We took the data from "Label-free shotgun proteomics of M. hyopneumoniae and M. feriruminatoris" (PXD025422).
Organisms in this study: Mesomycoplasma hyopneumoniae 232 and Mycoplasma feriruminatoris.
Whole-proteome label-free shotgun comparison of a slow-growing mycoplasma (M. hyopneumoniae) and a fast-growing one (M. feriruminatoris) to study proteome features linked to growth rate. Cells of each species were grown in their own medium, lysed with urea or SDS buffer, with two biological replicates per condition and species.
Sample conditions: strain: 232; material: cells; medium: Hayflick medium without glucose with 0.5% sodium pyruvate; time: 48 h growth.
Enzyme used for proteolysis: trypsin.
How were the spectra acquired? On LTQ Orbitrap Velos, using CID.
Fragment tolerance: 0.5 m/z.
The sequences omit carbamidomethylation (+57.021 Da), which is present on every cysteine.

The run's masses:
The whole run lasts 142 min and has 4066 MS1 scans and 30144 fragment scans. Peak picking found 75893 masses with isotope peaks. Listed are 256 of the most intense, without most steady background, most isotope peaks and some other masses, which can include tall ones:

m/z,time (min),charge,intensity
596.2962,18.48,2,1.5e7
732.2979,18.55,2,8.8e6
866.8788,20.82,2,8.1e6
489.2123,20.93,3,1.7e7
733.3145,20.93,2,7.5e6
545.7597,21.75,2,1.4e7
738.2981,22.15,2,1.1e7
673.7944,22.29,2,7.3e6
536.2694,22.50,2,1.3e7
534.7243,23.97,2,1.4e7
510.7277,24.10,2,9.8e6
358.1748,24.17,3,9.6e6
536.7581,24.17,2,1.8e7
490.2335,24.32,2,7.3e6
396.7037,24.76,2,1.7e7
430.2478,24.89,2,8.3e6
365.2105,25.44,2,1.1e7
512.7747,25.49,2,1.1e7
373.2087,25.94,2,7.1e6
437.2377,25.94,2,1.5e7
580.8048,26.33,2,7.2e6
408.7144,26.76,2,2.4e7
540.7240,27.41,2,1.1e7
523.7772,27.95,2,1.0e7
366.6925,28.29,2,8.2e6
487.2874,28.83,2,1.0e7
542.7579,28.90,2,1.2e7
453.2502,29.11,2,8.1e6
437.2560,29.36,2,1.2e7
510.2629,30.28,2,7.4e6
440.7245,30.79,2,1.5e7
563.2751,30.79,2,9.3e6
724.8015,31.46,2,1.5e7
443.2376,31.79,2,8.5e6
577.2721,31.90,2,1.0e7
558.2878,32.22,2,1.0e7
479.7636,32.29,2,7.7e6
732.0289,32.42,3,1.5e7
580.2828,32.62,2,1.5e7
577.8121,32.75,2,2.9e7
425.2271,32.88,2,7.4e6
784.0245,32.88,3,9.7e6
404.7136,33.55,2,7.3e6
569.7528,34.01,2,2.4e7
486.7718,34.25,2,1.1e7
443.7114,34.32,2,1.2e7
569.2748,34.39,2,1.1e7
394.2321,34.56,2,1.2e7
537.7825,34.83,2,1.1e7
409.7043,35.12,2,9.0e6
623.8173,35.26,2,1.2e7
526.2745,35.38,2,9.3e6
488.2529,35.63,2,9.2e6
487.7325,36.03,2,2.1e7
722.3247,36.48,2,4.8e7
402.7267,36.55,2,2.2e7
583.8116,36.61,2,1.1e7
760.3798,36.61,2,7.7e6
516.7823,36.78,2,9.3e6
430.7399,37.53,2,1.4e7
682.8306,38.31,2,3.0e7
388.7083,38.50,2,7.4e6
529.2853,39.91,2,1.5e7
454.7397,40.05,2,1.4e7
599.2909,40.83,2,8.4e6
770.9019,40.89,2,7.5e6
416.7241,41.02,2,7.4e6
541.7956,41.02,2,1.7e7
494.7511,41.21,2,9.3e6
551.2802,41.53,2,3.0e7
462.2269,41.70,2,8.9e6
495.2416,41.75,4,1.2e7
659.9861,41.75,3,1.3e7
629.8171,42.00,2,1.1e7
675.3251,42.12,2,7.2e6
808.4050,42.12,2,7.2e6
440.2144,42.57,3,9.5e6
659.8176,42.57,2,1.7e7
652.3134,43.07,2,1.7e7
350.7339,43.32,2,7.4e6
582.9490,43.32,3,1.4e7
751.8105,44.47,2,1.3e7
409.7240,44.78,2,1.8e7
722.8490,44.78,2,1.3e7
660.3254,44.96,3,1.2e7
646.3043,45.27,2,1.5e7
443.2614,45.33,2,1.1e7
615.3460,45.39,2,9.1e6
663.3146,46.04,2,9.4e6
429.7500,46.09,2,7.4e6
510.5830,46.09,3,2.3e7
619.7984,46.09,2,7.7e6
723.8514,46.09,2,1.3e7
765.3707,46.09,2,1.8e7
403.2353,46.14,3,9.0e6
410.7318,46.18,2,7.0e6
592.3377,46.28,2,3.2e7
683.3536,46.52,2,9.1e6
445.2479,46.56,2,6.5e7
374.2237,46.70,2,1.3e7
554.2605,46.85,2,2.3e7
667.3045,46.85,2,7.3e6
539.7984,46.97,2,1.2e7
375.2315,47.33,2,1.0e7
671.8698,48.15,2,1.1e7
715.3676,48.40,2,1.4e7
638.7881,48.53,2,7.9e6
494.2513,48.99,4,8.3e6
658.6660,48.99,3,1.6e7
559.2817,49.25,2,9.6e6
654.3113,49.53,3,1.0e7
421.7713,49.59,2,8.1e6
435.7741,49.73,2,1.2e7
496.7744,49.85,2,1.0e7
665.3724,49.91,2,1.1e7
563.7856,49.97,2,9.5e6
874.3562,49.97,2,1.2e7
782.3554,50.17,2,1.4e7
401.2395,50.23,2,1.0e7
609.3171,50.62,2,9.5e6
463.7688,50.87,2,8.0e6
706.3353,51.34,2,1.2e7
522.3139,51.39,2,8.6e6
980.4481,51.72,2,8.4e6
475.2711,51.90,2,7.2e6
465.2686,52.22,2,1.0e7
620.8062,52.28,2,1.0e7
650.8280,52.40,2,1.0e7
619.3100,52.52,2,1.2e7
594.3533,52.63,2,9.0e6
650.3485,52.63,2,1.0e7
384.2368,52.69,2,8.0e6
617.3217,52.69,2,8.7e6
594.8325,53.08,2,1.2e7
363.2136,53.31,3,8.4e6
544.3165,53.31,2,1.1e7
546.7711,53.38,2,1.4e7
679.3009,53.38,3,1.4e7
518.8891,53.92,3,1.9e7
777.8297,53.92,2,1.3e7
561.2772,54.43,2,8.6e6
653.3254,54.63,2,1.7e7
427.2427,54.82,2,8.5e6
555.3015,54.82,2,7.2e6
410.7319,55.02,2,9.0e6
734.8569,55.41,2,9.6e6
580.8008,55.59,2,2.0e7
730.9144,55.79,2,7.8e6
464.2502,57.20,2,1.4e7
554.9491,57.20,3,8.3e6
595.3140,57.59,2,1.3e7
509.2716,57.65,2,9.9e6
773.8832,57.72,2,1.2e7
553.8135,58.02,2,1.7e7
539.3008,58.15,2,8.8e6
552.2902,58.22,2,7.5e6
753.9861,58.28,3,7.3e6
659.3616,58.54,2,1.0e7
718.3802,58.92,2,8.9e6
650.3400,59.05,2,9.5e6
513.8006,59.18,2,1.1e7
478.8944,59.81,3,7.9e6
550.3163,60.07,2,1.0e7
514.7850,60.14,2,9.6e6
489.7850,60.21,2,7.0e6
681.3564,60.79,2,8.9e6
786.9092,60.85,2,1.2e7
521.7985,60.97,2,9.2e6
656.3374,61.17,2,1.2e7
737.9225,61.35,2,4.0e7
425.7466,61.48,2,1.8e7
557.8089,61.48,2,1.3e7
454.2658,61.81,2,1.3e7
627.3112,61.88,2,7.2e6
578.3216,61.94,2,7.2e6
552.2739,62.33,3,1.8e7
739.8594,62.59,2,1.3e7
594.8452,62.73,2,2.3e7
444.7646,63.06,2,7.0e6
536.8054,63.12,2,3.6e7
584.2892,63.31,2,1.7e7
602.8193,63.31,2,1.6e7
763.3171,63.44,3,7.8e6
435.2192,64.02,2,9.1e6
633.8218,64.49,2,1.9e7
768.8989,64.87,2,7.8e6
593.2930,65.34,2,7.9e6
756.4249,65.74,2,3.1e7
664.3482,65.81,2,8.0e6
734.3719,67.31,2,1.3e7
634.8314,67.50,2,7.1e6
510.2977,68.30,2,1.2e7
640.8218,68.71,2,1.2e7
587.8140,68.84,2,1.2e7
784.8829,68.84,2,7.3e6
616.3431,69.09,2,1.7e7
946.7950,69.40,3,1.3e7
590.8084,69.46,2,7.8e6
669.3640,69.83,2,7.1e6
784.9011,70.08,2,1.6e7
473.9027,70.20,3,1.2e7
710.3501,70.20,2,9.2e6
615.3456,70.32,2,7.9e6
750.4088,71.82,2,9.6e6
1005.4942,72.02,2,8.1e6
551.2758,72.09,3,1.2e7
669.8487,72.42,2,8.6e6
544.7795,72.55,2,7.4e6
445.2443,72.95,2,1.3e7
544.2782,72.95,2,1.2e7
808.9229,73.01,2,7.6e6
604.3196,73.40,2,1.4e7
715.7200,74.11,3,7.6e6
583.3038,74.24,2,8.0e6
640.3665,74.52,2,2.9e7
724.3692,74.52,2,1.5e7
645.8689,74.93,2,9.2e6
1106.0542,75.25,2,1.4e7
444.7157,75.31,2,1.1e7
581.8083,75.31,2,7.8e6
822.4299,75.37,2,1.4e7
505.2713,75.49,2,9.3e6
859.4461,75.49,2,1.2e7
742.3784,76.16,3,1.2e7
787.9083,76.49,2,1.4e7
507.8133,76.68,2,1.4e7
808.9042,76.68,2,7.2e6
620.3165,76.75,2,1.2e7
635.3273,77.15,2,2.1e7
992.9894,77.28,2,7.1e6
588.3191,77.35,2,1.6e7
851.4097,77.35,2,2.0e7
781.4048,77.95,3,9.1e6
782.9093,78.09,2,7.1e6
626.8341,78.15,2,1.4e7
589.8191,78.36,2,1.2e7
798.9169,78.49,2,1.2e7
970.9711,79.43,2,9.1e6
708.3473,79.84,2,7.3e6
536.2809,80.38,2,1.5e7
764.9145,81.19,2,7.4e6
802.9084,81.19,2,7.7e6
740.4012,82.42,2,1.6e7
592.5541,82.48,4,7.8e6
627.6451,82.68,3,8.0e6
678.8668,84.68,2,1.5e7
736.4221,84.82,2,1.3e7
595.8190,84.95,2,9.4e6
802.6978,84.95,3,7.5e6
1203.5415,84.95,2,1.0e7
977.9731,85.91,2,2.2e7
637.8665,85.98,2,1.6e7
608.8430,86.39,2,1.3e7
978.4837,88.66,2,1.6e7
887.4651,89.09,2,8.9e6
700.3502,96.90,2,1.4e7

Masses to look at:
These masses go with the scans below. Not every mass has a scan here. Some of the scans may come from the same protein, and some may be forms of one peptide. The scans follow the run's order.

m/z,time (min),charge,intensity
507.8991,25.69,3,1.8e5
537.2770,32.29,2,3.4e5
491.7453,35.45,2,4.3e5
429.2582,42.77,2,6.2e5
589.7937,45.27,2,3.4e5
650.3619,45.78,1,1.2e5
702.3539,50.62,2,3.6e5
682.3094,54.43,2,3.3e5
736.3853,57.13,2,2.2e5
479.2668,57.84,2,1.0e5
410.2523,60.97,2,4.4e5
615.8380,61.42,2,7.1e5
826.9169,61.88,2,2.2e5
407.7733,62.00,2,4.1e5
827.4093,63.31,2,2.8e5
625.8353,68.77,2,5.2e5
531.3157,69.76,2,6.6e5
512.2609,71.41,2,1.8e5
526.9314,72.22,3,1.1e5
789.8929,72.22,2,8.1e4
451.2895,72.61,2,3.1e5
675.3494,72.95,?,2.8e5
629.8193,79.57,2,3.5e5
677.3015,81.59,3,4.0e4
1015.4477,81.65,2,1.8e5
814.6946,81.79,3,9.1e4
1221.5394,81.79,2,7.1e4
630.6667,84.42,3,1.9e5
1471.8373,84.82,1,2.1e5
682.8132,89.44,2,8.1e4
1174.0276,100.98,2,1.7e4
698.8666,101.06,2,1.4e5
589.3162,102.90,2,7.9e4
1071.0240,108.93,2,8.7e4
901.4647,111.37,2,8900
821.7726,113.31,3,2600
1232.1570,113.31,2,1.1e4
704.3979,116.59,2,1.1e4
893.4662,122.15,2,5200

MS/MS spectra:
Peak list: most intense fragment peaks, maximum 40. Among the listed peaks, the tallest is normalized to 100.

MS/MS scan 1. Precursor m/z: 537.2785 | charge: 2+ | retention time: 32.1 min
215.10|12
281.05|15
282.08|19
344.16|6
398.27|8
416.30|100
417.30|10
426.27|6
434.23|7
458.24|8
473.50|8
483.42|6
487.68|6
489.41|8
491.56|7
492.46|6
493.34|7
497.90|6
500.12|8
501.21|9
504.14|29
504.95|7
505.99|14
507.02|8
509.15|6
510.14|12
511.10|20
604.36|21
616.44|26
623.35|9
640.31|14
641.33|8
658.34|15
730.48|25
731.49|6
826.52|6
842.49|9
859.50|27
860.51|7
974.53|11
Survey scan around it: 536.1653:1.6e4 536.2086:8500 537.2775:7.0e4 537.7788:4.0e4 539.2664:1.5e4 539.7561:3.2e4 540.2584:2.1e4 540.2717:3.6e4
Putative peptide: VDENSLPATK [0.99]
Assigned peaks:
215.10	b2
344.16	b3
398.27	y4-H2O
416.30	y4
417.30	y4 M+1
458.24	b4
616.44	y6
640.31	b6-H2O
658.34	b6
730.48	y7
731.49	y7 M+1
826.52	b8
842.49	y8-NH3
859.50	y8
860.51	y8 M+1
974.53	y9

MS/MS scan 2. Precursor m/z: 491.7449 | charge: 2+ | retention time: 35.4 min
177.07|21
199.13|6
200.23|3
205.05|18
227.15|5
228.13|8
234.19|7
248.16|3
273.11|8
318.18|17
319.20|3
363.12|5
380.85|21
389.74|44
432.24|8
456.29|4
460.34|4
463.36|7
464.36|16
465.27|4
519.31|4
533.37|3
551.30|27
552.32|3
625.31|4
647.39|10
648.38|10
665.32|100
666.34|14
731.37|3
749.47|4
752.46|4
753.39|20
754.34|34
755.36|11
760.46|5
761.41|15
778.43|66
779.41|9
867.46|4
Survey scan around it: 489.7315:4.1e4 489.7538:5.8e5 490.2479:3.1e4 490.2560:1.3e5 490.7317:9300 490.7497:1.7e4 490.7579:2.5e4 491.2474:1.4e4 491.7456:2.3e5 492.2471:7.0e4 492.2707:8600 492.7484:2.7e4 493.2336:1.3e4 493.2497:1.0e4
Putative peptide: GFINSTESK [0.99]
Assigned peaks:
177.07	a2
205.05	b2
234.19	y2
318.18	b3
363.12	y3
380.85	y7-H2O++
389.74	y7++
432.24	b4
463.36	y8++
464.36	y4
465.27	y4 M+1
519.31	b5
533.37	y5-H2O
551.30	y5
552.32	y5 M+1
647.39	y6-H2O
648.38	y6-NH3
665.32	y6
666.34	y6 M+1
731.37	b7-H2O
749.47	b7
760.46	y7-H2O
761.41	y7-NH3
778.43	y7
779.41	y7 M+1

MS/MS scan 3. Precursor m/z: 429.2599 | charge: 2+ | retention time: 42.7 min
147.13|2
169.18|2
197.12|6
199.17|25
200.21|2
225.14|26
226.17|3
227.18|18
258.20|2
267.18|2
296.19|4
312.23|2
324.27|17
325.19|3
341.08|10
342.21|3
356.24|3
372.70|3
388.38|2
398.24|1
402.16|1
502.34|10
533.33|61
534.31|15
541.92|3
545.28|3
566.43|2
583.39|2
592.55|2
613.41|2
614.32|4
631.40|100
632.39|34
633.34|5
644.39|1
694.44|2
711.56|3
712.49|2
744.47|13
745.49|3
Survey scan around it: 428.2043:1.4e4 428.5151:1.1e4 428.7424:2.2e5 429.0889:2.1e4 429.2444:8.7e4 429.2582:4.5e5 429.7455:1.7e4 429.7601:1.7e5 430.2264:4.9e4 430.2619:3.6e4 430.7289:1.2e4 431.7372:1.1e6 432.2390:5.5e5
Putative peptide: LLENLQK [0.95]
Assigned peaks:
147.13	y1
199.17	a2
227.18	b2
356.24	b3
372.70	y6++
502.34	y4
583.39	b5
613.41	y5-H2O
614.32	y5-NH3
631.40	y5
632.39	y5 M+1
694.44	b6-NH3
711.56	b6
712.49	b6 M+1
744.47	y6
745.49	y6 M+1

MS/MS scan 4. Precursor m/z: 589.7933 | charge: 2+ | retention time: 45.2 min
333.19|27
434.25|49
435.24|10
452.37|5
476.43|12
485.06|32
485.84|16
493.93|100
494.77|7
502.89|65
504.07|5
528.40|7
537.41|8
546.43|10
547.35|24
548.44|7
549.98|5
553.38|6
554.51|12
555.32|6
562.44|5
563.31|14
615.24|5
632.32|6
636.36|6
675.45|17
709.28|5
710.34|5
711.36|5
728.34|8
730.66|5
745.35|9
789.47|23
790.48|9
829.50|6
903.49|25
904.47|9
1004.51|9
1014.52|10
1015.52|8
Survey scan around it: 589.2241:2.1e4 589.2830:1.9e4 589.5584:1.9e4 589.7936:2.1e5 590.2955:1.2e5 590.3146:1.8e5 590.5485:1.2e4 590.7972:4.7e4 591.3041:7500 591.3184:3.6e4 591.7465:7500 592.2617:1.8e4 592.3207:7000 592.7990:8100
Putative peptide: SSTNNQLTWK [0.99]
Assigned peaks:
333.19	y2
434.25	y3
435.24	y3 M+1
452.37	y7++
493.93	y8-H2O++
502.89	y8++
546.43	y9++
547.35	y4
548.44	y4 M+1
615.24	b6-NH3
632.32	b6
675.45	y5
728.34	b7-NH3
745.35	b7
789.47	y6
790.48	y6 M+1
829.50	b8-NH3
903.49	y7
904.47	y7 M+1
1004.51	y8
1014.52	b9-H2O

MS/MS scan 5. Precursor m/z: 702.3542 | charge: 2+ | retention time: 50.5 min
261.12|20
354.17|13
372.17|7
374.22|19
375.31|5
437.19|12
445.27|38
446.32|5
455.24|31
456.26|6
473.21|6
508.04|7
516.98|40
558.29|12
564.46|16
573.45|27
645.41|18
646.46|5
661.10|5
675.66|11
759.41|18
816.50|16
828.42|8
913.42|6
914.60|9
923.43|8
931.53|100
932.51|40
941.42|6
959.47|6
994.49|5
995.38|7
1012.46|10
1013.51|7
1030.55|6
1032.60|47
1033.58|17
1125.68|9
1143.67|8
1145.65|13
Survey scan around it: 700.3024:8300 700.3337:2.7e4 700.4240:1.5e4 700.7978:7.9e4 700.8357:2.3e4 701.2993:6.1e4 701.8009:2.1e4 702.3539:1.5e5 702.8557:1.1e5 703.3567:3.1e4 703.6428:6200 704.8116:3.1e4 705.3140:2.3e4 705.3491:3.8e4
Putative peptide: EELTN(deam)GNSLAINK [0.99]
Assigned peaks:
261.12	y2
354.17	b3-H2O
372.17	b3
374.22	y3
375.31	y3 M+1
445.27	y4
446.32	y4 M+1
455.24	b4-H2O
456.26	b4-H2O M+1
473.21	b4
508.04	y10-H2O++
516.98	y10++
558.29	y5
564.46	y11-H2O++
573.45	y11++
645.41	y6 or b6
759.41	y7 or b7
816.50	y8
828.42	b8-H2O
913.42	y9-H2O
914.60	y9-NH3
931.53	y9
932.51	y9 M+1
941.42	b9-H2O
959.47	b9
1012.46	b10-H2O
1030.55	b10
1032.60	y10
1033.58	y10 M+1
1125.68	b11-H2O
1143.67	b11
1145.65	y11

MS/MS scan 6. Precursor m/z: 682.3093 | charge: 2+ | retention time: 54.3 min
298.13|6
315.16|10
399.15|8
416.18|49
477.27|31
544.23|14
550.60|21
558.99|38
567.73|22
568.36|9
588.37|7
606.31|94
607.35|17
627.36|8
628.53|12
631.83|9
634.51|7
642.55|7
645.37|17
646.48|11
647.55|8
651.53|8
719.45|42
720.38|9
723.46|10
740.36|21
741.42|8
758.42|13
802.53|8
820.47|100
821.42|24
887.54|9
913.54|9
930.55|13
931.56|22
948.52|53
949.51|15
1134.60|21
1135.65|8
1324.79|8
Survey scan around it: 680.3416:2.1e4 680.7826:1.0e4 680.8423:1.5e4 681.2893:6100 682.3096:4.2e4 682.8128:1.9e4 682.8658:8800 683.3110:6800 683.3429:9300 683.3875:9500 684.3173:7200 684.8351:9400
Putative peptide: NDWQTIEDQSK [0.99]
Assigned peaks:
399.15	b3-NH3
416.18	b3
477.27	y4
544.23	b4
558.99	y9-H2O++
567.73	y9++
588.37	y5-H2O
606.31	y5
607.35	y5 M+1
627.36	b5-H2O
645.37	b5
719.45	y6
720.38	y6 M+1
740.36	b6-H2O
758.42	b6
802.53	y7-H2O
820.47	y7
821.42	y7 M+1
887.54	b7
930.55	y8-H2O
931.56	y8-NH3
948.52	y8
949.51	y8 M+1
1134.60	y9
1135.65	y9 M+1

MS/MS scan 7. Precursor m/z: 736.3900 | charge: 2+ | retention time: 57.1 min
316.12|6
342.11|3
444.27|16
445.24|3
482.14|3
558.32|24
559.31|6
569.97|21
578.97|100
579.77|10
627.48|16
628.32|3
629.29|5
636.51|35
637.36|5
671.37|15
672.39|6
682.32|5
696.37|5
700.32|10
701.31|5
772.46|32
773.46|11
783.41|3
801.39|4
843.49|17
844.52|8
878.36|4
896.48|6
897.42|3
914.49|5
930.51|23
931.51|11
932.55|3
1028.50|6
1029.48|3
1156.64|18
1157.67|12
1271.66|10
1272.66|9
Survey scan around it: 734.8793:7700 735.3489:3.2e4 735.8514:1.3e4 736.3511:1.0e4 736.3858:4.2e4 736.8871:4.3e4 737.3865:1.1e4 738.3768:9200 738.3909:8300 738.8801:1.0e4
Putative peptide: SIDPESATINPSIK [0.99]
Assigned peaks:
316.12	b3
444.27	y4
445.24	y4 M+1
558.32	y5
559.31	y5 M+1
569.97	y11-H2O++
578.97	y11++
627.48	y12-H2O++
629.29	b6
636.51	y12++
671.37	y6
682.32	b7-H2O
700.32	b7
701.31	b7 M+1
772.46	y7
773.46	y7 M+1
783.41	b8-H2O
801.39	b8
843.49	y8
844.52	y8 M+1
896.48	b9-H2O
897.42	b9-H2O M+1
914.49	b9
930.51	y9
931.51	y9 M+1
1028.50	b10
1029.48	b10 M+1
1156.64	y11
1157.67	y11 M+1
1271.66	y12
1272.66	y12 M+1

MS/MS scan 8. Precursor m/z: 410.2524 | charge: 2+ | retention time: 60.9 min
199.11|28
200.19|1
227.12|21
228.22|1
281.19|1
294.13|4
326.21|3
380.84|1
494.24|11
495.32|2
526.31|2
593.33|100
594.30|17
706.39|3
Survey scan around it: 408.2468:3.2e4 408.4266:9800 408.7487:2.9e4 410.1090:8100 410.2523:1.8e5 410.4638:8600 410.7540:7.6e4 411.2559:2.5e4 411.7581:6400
Putative peptide: LIVAEFK [0.90]
Assigned peaks:
199.11	a2
227.12	b2
294.13	y2
326.21	b3
494.24	y4
495.32	y4 M+1
526.31	b5
593.33	y5
594.30	y5 M+1
706.39	y6

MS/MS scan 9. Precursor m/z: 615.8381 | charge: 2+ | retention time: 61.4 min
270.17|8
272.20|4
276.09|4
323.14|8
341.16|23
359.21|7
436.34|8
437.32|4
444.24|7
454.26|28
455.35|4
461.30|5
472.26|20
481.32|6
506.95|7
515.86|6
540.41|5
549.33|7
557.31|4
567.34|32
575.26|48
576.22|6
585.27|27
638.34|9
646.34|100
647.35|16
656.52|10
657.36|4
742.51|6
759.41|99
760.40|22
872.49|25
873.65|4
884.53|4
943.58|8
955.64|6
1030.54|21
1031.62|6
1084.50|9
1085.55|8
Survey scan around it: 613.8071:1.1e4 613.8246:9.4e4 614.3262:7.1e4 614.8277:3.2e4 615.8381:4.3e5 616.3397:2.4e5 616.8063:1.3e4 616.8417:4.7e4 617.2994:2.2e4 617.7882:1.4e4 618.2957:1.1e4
Putative peptide: SLSAILANNAEK [0.99]
Assigned peaks:
270.17	b3-H2O
276.09	y2
341.16	b4-H2O
359.21	b4
454.26	b5-H2O
455.35	b5-H2O M+1
461.30	y4
472.26	b5
515.86	y10++
567.34	b6-H2O
575.26	y5
576.22	y5 M+1
585.27	b6
638.34	b7-H2O
646.34	y6
647.35	y6 M+1
656.52	b7
657.36	b7 M+1
759.41	y7
760.40	y7 M+1
872.49	y8
873.65	y8 M+1
884.53	b9
943.58	y9
955.64	b10
1030.54	y10
1031.62	y10 M+1
1084.50	b11

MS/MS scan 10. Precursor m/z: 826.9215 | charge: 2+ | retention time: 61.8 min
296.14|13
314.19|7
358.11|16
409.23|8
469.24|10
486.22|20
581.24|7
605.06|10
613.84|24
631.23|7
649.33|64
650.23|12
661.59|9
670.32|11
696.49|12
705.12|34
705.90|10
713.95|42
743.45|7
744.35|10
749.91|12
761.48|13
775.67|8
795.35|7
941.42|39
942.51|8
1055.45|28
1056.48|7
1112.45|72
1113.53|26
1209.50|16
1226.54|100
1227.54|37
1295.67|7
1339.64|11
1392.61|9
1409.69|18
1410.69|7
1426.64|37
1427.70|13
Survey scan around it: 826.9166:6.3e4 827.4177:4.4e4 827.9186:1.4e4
Putative peptide: LISINGNEYYQNPK [0.99]
Assigned peaks:
296.14	b3-H2O
314.19	b3
358.11	y3
409.23	b4-H2O
469.24	y4-NH3
486.22	y4
581.24	b6-NH3
613.84	y10++
631.23	y5-H2O
649.33	y5
650.23	y5 M+1
670.32	y11++
713.95	y12++
761.48	y13-H2O++
795.35	y6-NH3
941.42	y7
942.51	y7 M+1
1055.45	y8
1056.48	y8 M+1
1112.45	y9
1113.53	y9 M+1
1209.50	y10-NH3
1226.54	y10
1227.54	y10 M+1
1295.67	b11
1339.64	y11
1392.61	b12-NH3
1409.69	b12
1410.69	b12 M+1
1426.64	y12
1427.70	y12 M+1

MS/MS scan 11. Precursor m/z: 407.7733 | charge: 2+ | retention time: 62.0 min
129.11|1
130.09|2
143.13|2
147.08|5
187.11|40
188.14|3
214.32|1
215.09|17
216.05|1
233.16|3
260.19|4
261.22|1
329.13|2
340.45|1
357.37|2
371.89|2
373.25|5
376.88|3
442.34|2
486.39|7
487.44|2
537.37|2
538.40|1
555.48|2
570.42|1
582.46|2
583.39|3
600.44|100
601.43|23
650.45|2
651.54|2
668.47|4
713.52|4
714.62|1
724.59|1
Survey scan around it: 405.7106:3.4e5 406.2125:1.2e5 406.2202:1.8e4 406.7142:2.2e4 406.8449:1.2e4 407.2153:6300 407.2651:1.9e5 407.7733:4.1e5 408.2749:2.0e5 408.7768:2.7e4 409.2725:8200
Putative peptide: TLNIIIK [0.50] / TLNLLLK [0.50]
Assigned peaks under the best match:
130.09	y1-NH3
147.08	y1
187.11	a2
215.09	b2
260.19	y2
329.13	b3
373.25	y3
442.34	b4
486.39	y4
487.44	y4 M+1
555.48	b5
583.39	y5-NH3
600.44	y5
601.43	y5 M+1
650.45	b6-H2O
668.47	b6
713.52	y6
714.62	y6 M+1

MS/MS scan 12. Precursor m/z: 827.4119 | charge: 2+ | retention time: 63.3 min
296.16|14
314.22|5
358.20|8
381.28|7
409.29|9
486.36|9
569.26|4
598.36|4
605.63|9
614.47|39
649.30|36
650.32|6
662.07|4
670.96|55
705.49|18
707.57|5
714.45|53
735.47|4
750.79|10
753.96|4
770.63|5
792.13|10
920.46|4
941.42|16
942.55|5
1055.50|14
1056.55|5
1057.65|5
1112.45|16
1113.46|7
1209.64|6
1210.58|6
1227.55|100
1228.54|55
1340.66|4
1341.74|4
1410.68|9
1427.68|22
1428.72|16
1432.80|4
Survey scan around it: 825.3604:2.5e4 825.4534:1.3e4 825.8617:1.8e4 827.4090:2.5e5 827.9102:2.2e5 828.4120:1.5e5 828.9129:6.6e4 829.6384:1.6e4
Compared with scan 10, the neutral mass is about 0.98 Da heavier. Recurring here: scan 10's b3, y3, y4, y5, y7, y8, y9 and y12++.
Putative peptide: LISIN(deam)GNEYYQNPK [0.75] / LISINGN(deam)EYYQNPK [0.20]
Assigned peaks under the best match:
296.16	b3-H2O
314.22	b3
358.20	y3
409.29	b4-H2O
486.36	y4
614.47	y10++
649.30	y5
650.32	y5 M+1
670.96	y11++
705.49	y12-H2O++
714.45	y12++
941.42	y7
942.55	y7 M+1
1055.50	y8
1056.55	y8 M+1
1112.45	y9
1113.46	y9 M+1
1209.64	y10-H2O
1210.58	y10-NH3
1227.55	y10
1228.54	y10 M+1
1340.66	y11
1341.74	y11 M+1
1410.68	b12
1427.68	y12
1428.72	y12 M+1

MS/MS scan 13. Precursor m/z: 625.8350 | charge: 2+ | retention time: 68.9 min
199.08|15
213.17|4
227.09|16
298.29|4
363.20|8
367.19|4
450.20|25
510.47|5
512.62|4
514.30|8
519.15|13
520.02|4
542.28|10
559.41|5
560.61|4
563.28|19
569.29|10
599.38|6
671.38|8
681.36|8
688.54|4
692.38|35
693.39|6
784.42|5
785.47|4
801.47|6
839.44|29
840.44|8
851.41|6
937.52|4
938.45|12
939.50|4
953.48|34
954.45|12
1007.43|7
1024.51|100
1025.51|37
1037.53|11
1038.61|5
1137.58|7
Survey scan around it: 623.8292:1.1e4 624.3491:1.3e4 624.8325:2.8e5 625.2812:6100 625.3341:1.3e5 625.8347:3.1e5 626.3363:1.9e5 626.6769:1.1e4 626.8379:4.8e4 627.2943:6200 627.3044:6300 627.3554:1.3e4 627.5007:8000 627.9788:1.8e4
Putative peptide: LLANFEISSEK [0.99]
Assigned peaks:
199.08	a2
227.09	b2
298.29	b3
363.20	y3
450.20	y4
542.28	b5-NH3
559.41	b5
563.28	y5
569.29	y10++
671.38	b6-NH3
688.54	b6
692.38	y6
693.39	y6 M+1
784.42	b7-NH3
801.47	b7
839.44	y7
840.44	y7 M+1
953.48	y8
954.45	y8 M+1
1007.43	y9-NH3
1024.51	y9
1025.51	y9 M+1
1137.58	y10

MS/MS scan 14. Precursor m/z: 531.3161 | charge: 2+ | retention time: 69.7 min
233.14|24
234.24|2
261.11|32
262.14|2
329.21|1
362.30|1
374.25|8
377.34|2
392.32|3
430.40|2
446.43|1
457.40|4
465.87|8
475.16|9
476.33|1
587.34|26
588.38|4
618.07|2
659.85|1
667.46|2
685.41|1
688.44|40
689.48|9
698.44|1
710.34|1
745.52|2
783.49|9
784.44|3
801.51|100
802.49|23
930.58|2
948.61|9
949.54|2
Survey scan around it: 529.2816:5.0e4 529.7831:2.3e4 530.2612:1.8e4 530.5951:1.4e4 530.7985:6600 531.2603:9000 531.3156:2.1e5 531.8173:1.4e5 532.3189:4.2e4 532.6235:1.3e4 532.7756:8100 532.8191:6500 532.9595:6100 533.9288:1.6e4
Putative peptide: IFLTPITEK [0.95]
Assigned peaks:
233.14	a2
261.11	b2
374.25	b3
392.32	y7-H2O++
457.40	b4-H2O
465.87	y8-H2O++
475.16	b4 or y8++
587.34	y5
588.38	y5 M+1
667.46	b6-H2O
685.41	b6
688.44	y6
689.48	y6 M+1
783.49	y7-H2O
801.51	y7
802.49	y7 M+1
930.58	y8-H2O
948.61	y8
949.54	y8 M+1

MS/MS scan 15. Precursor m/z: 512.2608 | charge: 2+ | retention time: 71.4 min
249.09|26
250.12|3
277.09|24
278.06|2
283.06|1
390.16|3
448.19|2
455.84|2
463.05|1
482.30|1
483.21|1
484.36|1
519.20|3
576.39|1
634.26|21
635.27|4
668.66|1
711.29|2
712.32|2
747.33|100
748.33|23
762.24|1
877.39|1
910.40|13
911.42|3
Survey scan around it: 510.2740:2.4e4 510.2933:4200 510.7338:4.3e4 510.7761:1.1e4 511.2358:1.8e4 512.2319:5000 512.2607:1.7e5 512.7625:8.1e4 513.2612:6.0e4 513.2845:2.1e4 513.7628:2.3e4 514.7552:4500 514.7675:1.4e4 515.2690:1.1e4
Putative peptide: IYLDAWDK [0.99]
Assigned peaks:
249.09	a2
277.09	b2
390.16	b3
448.19	y3
455.84	y7++
519.20	y4
634.26	y5
635.27	y5 M+1
747.33	y6
748.33	y6 M+1
877.39	b7
910.40	y7
911.42	y7 M+1

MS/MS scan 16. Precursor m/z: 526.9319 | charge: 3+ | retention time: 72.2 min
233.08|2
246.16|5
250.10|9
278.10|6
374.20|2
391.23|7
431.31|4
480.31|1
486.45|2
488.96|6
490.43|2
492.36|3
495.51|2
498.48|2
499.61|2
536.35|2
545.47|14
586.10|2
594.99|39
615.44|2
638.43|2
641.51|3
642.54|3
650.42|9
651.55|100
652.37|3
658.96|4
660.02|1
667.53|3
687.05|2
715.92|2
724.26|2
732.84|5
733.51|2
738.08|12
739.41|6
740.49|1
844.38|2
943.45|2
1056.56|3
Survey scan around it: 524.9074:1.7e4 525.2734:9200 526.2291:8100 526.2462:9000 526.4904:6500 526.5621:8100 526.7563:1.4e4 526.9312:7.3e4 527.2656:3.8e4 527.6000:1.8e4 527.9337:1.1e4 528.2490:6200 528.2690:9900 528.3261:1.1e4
Putative peptide: NYLVLDHSEFDVK [0.99]
Assigned peaks:
246.16	y2
250.10	a2
278.10	b2
374.20	b3-NH3
391.23	b3
431.31	y7++
545.47	y9++
594.99	y10++
651.55	y11++
667.53	b11++
724.26	y6
732.84	y12++

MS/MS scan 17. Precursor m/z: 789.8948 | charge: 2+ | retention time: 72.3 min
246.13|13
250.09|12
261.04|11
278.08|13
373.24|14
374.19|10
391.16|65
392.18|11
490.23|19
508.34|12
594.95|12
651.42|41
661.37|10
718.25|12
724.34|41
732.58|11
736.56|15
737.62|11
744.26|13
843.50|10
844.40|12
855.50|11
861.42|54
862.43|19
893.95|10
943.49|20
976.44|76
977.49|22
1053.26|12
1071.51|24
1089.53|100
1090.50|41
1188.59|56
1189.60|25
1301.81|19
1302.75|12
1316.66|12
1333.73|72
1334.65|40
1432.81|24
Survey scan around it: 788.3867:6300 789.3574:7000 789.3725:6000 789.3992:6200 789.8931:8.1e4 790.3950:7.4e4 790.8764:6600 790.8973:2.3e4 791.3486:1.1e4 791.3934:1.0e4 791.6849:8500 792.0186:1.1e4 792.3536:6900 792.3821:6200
The same neutral mass as scan 16, at another charge and at about the same time. Shared peaks include scan 16's b2, b3, y2, y6, y10++ and y11++.
Putative peptide: NYLVLDHSEFDVK [0.99]
Assigned peaks:
246.13	y2
250.09	a2
261.04	b2-NH3
278.08	b2
373.24	b3-H2O
391.16	b3
392.18	b3 M+1
490.23	b4
508.34	y4
594.95	y10++
651.42	y11++
718.25	b6
724.34	y6
843.50	y7-H2O
844.40	y7-NH3
855.50	b7
861.42	y7
862.43	y7 M+1
976.44	y8
977.49	y8 M+1
1071.51	b9
1089.53	y9
1090.50	y9 M+1
1188.59	y10
1189.60	y10 M+1
1301.81	y11
1302.75	y11 M+1
1316.66	b11-NH3
1333.73	b11
1334.65	b11 M+1
1432.81	b12

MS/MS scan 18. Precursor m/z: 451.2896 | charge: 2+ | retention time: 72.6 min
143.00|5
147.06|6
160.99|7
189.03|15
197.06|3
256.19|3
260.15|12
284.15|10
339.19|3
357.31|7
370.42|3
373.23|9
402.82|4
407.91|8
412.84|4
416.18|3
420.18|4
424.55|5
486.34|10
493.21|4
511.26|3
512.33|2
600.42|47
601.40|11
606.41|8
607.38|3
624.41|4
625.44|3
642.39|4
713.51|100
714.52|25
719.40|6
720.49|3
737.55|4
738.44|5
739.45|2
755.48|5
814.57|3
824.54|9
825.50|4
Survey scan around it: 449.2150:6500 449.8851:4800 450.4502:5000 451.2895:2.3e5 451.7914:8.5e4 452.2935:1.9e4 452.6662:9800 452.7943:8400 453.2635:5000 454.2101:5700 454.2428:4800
Putative peptide: STLNLLLK [0.99]
Assigned peaks:
147.06	y1
160.99	a2
189.03	b2
260.15	y2
284.15	b3-H2O
357.31	y6++
373.23	y3
407.91	y7++
416.18	b4
486.34	y4
511.26	b5-H2O
600.42	y5
601.40	y5 M+1
624.41	b6-H2O
642.39	b6
713.51	y6
714.52	y6 M+1
737.55	b7-H2O
738.44	b7-NH3
739.45	b7-NH3 M+1
755.48	b7
814.57	y7

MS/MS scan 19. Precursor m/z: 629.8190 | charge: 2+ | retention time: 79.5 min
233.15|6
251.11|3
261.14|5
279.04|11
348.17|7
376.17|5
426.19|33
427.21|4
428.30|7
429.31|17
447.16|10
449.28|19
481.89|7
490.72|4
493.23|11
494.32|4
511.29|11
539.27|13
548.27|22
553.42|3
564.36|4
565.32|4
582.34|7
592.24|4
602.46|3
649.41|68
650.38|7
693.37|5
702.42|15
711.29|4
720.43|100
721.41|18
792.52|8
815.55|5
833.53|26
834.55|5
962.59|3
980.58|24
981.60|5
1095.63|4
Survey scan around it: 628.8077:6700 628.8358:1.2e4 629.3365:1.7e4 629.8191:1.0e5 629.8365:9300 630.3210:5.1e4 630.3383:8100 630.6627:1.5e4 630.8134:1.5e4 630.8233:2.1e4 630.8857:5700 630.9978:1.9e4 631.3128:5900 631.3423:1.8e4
Putative peptide: YDFLATVTSGGK [0.99]
Assigned peaks:
251.11	a2
279.04	b2
348.17	y4
426.19	b3
427.21	b3 M+1
449.28	y5
481.89	y10-H2O++
490.72	y10++
511.29	a4
539.27	b4
548.27	y6 or y11++
582.34	a5
592.24	b5-H2O
649.41	y7
650.38	y7 M+1
693.37	b6-H2O
702.42	y8-H2O
711.29	b6
720.43	y8
721.41	y8 M+1
792.52	b7-H2O
815.55	y9-H2O
833.53	y9
834.55	y9 M+1
962.59	y10-H2O
980.58	y10
981.60	y10 M+1
1095.63	y11

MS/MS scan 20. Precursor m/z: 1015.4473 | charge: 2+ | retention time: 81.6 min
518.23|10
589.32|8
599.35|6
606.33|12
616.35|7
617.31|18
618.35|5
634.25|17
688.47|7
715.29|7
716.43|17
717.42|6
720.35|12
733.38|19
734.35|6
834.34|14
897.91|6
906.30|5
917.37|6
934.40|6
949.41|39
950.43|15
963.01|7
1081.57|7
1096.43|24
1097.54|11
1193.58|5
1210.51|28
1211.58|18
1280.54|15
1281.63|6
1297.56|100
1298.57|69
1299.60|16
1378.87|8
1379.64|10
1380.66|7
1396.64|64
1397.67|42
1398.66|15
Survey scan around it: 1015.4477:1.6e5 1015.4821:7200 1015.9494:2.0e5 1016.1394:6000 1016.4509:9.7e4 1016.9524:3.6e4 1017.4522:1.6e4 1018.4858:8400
Putative peptide: AFSDNVVSNFDNNGWDTK [0.99]
Assigned peaks:
518.23	b5-NH3
589.32	y5-NH3
606.33	y5
616.35	b6-H2O
617.31	b6-NH3
618.35	b6-NH3 M+1
634.25	b6
715.29	b7-H2O
716.43	b7-NH3
717.42	b7-NH3 M+1
720.35	y6
733.38	b7
734.35	b7 M+1
834.34	y7
917.37	b9-NH3
934.40	b9
949.41	y8
950.43	y8 M+1
1081.57	b10
1096.43	y9
1097.54	y9 M+1
1193.58	y10-NH3
1210.51	y10
1211.58	y10 M+1
1280.54	y11-NH3
1281.63	y11-NH3 M+1
1297.56	y11
1298.57	y11 M+1
1379.64	y12-NH3
1380.66	y12-NH3 M+1
1396.64	y12
1397.67	y12 M+1

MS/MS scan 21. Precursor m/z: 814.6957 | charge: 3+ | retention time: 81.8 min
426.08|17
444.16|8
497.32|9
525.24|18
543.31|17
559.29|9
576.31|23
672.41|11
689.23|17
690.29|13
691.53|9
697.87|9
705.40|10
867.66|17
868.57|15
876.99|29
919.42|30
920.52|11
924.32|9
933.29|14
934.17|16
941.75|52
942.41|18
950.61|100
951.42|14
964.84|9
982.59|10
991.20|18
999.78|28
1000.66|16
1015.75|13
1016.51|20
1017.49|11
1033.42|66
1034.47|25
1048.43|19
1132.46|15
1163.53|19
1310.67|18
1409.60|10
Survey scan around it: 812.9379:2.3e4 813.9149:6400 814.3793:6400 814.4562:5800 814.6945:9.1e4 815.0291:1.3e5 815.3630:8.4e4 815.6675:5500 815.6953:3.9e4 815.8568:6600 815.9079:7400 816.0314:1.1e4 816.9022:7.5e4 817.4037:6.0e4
Putative peptide: ENSLVFDNEDFVNDDLNNSNK [0.99]
Assigned peaks:
444.16	b4
525.24	b5-H2O
543.31	b5
559.29	y5-NH3
576.31	y5
672.41	b6-H2O or y6-NH3
697.87	y12++
705.40	b12++
876.99	y15++
919.42	y8 or b8
934.17	b16++
941.75	y16-H2O++ or y16-NH3++
950.61	y16++
991.20	b17++ or y17-H2O++
1016.51	y9-NH3
1017.49	y9-NH3 M+1
1033.42	y9
1034.47	y9 M+1
1048.43	b9
1132.46	y10
1163.53	b10
1310.67	b11
1409.60	b12

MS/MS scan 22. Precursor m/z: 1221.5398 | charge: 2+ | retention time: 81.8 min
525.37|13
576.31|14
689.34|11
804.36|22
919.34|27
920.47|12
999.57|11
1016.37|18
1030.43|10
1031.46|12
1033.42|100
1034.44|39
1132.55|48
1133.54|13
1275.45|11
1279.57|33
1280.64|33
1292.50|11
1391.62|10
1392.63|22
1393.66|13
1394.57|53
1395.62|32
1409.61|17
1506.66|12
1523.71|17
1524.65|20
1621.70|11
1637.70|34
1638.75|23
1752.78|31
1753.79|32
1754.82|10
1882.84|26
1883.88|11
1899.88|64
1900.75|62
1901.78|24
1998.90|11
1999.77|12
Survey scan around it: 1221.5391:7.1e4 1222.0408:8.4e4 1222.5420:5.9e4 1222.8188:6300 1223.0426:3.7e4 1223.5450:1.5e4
Same neutral mass as scan 21, at another charge and at about the same time. The peaks in common include scan 21's b12, y5, y9 and y10.
Putative peptide: ENSLVFDNEDFVNDDLNNSNK [0.99]
Assigned peaks:
525.37	b5-H2O
576.31	y5
689.34	y6
804.36	y7
919.34	y8 or b8
1016.37	y9-NH3
1030.43	b9-H2O
1031.46	b9-NH3
1033.42	y9
1034.44	y9 M+1
1132.55	y10
1133.54	y10 M+1
1279.57	y11
1280.64	y11 M+1
1292.50	b11-H2O
1391.62	b12-H2O
1392.63	b12-NH3
1393.66	b12-NH3 M+1
1394.57	y12
1395.62	y12 M+1
1409.61	b12
1506.66	b13-NH3 or y13-NH3
1523.71	y13 or b13
1621.70	b14-NH3
1637.70	y14
1752.78	y15
1882.84	y16-NH3
1883.88	y16-NH3 M+1
1899.88	y16
1900.75	y16 M+1
1998.90	y17
1999.77	y17 M+1

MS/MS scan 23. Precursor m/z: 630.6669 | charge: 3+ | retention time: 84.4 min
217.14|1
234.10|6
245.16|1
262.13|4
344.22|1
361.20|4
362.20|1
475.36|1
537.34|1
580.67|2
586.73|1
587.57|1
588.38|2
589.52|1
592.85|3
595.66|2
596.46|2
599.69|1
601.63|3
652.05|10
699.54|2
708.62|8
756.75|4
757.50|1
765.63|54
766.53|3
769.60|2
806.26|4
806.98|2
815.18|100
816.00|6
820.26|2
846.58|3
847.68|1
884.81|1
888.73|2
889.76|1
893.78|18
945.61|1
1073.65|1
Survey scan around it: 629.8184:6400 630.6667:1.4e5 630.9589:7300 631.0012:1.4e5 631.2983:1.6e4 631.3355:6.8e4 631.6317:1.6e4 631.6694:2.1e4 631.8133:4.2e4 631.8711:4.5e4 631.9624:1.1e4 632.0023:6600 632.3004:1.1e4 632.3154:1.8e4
Putative peptide: NFVNLTQGAVFASSHLGK [0.99]
Assigned peaks:
234.10	a2
262.13	b2
361.20	b3
362.20	b3 M+1
601.63	y12++
652.05	y13++
708.62	y14++
765.63	y15++
815.18	y16++
846.58	y8
847.68	y8 M+1
1073.65	y11

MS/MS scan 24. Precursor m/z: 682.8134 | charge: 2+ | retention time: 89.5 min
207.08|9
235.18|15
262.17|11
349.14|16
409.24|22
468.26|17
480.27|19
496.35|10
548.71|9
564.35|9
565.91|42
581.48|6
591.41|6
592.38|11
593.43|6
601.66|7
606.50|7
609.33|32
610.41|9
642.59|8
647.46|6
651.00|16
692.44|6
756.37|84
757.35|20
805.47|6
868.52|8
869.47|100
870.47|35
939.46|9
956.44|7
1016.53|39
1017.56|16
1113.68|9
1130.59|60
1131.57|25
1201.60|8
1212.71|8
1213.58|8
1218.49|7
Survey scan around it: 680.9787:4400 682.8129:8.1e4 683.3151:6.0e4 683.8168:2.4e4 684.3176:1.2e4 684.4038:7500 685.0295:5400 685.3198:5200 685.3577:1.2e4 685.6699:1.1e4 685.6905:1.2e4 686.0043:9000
Putative peptide: YANFLM(ox)EAFDK [0.99]
Assigned peaks:
207.08	a2
235.18	b2
262.17	y2
349.14	b3
409.24	y3
468.26	a4
480.27	y4
496.35	b4
565.91	y9++
581.48	a5
601.66	y10++
609.33	y5
610.41	y5 M+1
756.37	y6
757.35	y6 M+1
868.52	b7-NH3
869.47	y7
870.47	y7 M+1
939.46	b8-NH3
956.44	b8
1016.53	y8
1017.56	y8 M+1
1130.59	y9
1131.57	y9 M+1
1218.49	b10

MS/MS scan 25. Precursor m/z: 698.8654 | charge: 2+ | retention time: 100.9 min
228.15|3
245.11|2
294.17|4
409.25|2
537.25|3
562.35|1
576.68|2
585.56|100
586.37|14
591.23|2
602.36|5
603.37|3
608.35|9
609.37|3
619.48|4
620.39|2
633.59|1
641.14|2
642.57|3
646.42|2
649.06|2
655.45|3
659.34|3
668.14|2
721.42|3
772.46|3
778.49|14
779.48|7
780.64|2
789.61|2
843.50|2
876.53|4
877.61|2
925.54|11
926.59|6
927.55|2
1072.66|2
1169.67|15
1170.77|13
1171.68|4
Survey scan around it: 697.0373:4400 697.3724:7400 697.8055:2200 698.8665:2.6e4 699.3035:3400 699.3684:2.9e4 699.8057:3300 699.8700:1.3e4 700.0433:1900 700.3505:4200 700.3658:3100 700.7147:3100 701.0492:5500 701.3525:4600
Putative peptide: LNPFFGIAQDFK [0.99]
Assigned peaks:
228.15	b2
294.17	y2
409.25	y3
537.25	y4
585.56	y10++
602.36	b5-NH3
608.35	y5
609.37	y5 M+1
619.48	b5
620.39	b5 M+1
642.57	y11++
659.34	b6-NH3
721.42	y6
772.46	b7-NH3
778.49	y7
779.48	y7 M+1
789.61	b7
843.50	b8-NH3
925.54	y8
926.59	y8 M+1
1169.67	y10
1170.77	y10 M+1

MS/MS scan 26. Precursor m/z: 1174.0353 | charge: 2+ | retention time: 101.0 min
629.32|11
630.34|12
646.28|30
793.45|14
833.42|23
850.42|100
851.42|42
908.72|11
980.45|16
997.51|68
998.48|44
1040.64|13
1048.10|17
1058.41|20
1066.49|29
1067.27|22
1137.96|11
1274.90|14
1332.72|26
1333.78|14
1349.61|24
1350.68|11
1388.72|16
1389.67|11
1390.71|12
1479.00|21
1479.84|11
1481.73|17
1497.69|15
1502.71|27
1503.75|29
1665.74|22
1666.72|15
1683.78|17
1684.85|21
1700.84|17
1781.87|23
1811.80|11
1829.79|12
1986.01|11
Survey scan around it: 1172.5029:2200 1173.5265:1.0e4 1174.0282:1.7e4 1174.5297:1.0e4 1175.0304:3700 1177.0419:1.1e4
Putative peptide: TLFGFDYNN(deam)NYFGFQNEQK [0.45] / TLFGFDYN(deam)NNYFGFQNEQK [0.30] / TLFGFDYNNNYFGFQNEQK picked at isotope +1 [0.10] / anything else [0.15]
Assigned peaks under the best match:
629.32	y5-NH3
646.28	y5
793.45	y6
833.42	y7-NH3
850.42	y7
851.42	y7 M+1
980.45	y8-NH3
997.51	y8
998.48	y8 M+1
1389.67	y11
1390.71	y11 M+1
1497.69	b12
1503.75	y12
1666.72	y13
1683.78	b14-H2O
1781.87	y14
1811.80	b15-H2O
1829.79	b15
1986.01	y16

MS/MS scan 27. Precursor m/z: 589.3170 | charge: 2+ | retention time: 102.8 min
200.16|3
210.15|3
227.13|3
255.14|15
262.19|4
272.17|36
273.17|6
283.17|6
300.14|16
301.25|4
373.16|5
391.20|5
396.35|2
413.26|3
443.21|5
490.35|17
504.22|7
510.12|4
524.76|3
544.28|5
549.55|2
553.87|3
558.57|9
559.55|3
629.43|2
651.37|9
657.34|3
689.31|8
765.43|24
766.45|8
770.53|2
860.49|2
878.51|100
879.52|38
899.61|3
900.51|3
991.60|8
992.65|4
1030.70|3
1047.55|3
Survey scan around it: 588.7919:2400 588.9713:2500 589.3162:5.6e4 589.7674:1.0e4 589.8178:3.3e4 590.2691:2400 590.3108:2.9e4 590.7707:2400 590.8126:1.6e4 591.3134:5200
Putative peptide: WILNFLEDK [0.99]
Assigned peaks:
262.19	y2
272.17	a2
283.17	b2-NH3
300.14	b2
373.16	y3-H2O
391.20	y3
413.26	b3
504.22	y4
651.37	y5
657.34	b5-NH3
765.43	y6
766.45	y6 M+1
770.53	b6-NH3
860.49	y7-H2O
878.51	y7
879.52	y7 M+1
899.61	b7-NH3
991.60	y8
992.65	y8 M+1

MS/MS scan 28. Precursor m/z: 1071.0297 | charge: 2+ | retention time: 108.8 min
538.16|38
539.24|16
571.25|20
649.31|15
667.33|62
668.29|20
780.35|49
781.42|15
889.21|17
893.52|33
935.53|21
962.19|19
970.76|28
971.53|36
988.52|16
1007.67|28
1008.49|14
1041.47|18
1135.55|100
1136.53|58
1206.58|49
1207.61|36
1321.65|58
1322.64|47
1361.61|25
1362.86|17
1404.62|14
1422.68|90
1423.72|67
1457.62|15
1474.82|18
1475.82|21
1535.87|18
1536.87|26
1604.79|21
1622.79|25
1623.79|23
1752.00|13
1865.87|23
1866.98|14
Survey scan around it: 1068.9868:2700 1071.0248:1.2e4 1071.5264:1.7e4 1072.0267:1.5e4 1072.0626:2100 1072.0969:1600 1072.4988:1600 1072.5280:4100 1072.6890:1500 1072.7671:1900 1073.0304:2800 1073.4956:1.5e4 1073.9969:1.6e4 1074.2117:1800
Putative peptide: SLFGNSLTDAAGNLLEFDEK [0.90]
Assigned peaks:
538.16	y4
539.24	y4 M+1
649.31	y5-H2O
667.33	y5
668.29	y5 M+1
780.35	y6
781.42	y6 M+1
893.52	y7
935.53	b9
962.19	y18-H2O++
988.52	b10-H2O
1007.67	y8
1008.49	y8 M+1
1135.55	y10
1136.53	y10 M+1
1206.58	y11
1207.61	y11 M+1
1321.65	y12
1322.64	y12 M+1
1361.61	b14
1404.62	y13-H2O
1422.68	y13
1423.72	y13 M+1
1474.82	b15
1475.82	b15 M+1
1535.87	y14
1604.79	y15-H2O
1622.79	y15
1623.79	y15 M+1
1865.87	b18
1866.98	b18 M+1

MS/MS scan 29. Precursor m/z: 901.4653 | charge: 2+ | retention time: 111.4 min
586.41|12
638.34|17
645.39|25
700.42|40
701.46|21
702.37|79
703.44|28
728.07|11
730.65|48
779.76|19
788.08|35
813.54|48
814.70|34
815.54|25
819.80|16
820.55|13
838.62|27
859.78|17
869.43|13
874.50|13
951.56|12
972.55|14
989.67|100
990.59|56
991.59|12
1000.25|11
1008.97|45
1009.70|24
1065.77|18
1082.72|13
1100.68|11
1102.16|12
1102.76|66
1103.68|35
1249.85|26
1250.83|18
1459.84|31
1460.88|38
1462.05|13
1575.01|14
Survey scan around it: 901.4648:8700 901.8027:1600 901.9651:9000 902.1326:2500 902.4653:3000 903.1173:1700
Putative peptide: NIDPLFLSSIGFM(ox)GFK [0.99]
Assigned peaks:
645.39	y5
700.42	b6
701.46	b6 M+1
702.37	y6
703.44	y6 M+1
730.65	y13++
788.08	y14++
813.54	b7
815.54	y7
972.55	y9-NH3
989.67	y9
990.59	y9 M+1
1082.72	b10-H2O
1100.68	b10
1102.76	y10
1103.68	y10 M+1
1249.85	y11
1250.83	y11 M+1
1459.84	y13
1575.01	y14

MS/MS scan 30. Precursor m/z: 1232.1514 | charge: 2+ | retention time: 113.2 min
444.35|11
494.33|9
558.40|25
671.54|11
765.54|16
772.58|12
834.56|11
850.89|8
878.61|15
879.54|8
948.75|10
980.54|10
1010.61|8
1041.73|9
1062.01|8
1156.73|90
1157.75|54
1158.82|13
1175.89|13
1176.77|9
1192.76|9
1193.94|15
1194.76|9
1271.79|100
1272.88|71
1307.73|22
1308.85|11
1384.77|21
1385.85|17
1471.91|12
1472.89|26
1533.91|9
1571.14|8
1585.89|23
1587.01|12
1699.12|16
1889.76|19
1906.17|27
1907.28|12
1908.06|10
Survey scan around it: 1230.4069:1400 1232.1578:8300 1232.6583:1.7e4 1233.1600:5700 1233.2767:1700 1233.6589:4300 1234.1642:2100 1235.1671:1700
Compared with scan 7, this peptide measures about 991.52 Da heavier. Shared peaks include scan 7's y4, y5, y6, y7, y11 and y12. Shifted by that mass: scan 7's b3 to 1307.73 (b11 here), b9 to 1906.17 (b17 here).
Putative peptide: LYDLFLLNSIDPESATINPSIK [0.99]
Assigned peaks:
444.35	y4
558.40	y5
671.54	y6
765.54	b6
772.58	y7
878.61	b7
879.54	b7 M+1
1010.61	b18++
1041.73	y10-H2O
1156.73	y11
1157.75	y11 M+1
1175.89	y21++
1192.76	b10
1271.79	y12
1272.88	y12 M+1
1307.73	b11
1308.85	b11 M+1
1384.77	y13
1385.85	y13 M+1
1471.91	y14
1533.91	b13
1585.89	y15
1587.01	y15 M+1
1699.12	y16
1906.17	b17
1907.28	b17 M+1

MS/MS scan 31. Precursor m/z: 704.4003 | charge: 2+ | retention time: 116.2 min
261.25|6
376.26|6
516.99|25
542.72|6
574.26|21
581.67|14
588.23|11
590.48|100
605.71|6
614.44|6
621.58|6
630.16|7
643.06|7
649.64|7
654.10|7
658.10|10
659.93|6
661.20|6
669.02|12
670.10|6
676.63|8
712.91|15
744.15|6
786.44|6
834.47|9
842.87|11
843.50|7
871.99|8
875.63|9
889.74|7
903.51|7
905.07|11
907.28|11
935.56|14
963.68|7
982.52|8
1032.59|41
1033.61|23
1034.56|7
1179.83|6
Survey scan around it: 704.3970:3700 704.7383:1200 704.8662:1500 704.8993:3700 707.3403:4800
Putative peptide: LDFPTFLSILNK [0.99]
Assigned peaks:
261.25	y2
376.26	b3
516.99	y9++
574.26	b5 or y5
590.48	y10++
834.47	y7 or b7
903.51	b8-H2O
935.56	y8
1032.59	y9
1033.61	y9 M+1
1034.56	b9

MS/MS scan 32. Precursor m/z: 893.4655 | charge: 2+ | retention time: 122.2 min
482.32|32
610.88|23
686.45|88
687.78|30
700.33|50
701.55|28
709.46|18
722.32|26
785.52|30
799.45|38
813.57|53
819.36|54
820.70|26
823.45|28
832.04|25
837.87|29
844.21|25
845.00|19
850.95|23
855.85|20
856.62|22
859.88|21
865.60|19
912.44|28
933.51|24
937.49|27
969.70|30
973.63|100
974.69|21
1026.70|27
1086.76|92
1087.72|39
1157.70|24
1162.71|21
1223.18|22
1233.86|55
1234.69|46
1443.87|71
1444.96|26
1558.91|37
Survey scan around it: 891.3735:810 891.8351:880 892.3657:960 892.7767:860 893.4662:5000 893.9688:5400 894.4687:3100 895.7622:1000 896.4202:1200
Against scan 29, this peptide measures about 16.00 Da lighter. The peaks in common include that scan's b6 and b7. Shifted by that mass: that scan's y6 to 686.45, y7 to 799.45, y9 to 973.63, y10 to 1086.76, y11 to 1233.86.
Putative peptide: NIDPLFLSSIGFMGFK [0.99]
Assigned peaks:
482.32	y4
686.45	y6
700.33	b6
785.52	a7
799.45	y7
813.57	b7
969.70	b9-H2O
973.63	y9
974.69	y9 M+1
1086.76	y10
1087.72	y10 M+1
1157.70	b11
1233.86	y11
1234.69	y11 M+1
1443.87	y13
1444.96	y13 M+1
1558.91	y14

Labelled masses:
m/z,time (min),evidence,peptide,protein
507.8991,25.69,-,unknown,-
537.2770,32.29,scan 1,VDENSLPATK,mhp165
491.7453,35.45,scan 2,GFINSTESK,mhp165
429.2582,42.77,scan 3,LLENLQK,mhp165
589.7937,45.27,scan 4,SSTNNQLTWK,mhp165
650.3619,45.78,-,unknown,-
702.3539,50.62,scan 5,EELTN(deam)GNSLAINK,mhp165
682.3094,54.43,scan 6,NDWQTIEDQSK,mhp165
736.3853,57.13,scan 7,SIDPESATINPSIK,mhp165
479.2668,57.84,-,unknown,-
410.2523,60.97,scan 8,LIVAEFK,mhp165
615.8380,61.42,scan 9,SLSAILANNAEK,mhp165
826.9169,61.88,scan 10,LISINGNEYYQNPK,mhp165
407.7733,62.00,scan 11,TLNIIIK (I or L uncertain),mhp165
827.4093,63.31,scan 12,LISIN(deam)GNEYYQNPK (site uncertain),mhp165
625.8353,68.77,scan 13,LLANFEISSEK,mhp165
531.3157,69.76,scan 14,IFLTPITEK,mhp165
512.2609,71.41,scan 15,IYLDAWDK,mhp165
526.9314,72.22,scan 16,NYLVLDHSEFDVK,mhp165
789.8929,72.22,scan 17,NYLVLDHSEFDVK,mhp165
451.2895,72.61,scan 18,STLNLLLK,mhp165
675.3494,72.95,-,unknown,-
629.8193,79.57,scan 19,YDFLATVTSGGK,mhp165
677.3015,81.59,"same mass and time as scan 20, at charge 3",AFSDNVVSNFDNNGWDTK,mhp165
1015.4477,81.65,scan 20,AFSDNVVSNFDNNGWDTK,mhp165
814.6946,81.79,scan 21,ENSLVFDNEDFVNDDLNNSNK,mhp165
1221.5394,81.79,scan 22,ENSLVFDNEDFVNDDLNNSNK,mhp165
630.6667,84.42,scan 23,NFVNLTQGAVFASSHLGK,mhp165
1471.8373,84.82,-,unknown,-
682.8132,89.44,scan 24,YANFLM(ox)EAFDK,mhp165
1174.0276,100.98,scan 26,TLFGFDYNN(deam)NYFGFQNEQK (uncertain),mhp165
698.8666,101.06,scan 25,LNPFFGIAQDFK,mhp165
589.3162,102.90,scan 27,WILNFLEDK,mhp165
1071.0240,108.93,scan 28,SLFGNSLTDAAGNLLEFDEK,mhp165
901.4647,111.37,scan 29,NIDPLFLSSIGFM(ox)GFK,mhp165
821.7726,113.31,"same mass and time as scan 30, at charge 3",LYDLFLLNSIDPESATINPSIK,mhp165
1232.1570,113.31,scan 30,LYDLFLLNSIDPESATINPSIK,mhp165
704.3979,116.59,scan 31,LDFPTFLSILNK,mhp165
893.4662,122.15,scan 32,NIDPLFLSSIGFMGFK,mhp165

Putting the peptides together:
- Scans 1, 2, 3, 4, 5, 6, 7, 8, 9, 10, 11, 12, 13, 14, 15, 16, 17, 18, 19, 20, 21, 22, 23, 24, 25, 26, 27, 28, 29, 30, 31 and 32: 28 peptides of PDxFFG protein (mhp165, Q601N7, Mesomycoplasma hyopneumoniae). These scans cover residues 806-827, 835-845, 847-875, 878-884, 932-949, 966-977, 1036-1060, 1065-1073, 1192-1248, 1280-1291, 1305-1331, 1393-1402, 1414-1450, 1458-1473, 1479-1488, 1514-1534 and 1540-1548 of its 2047 residues.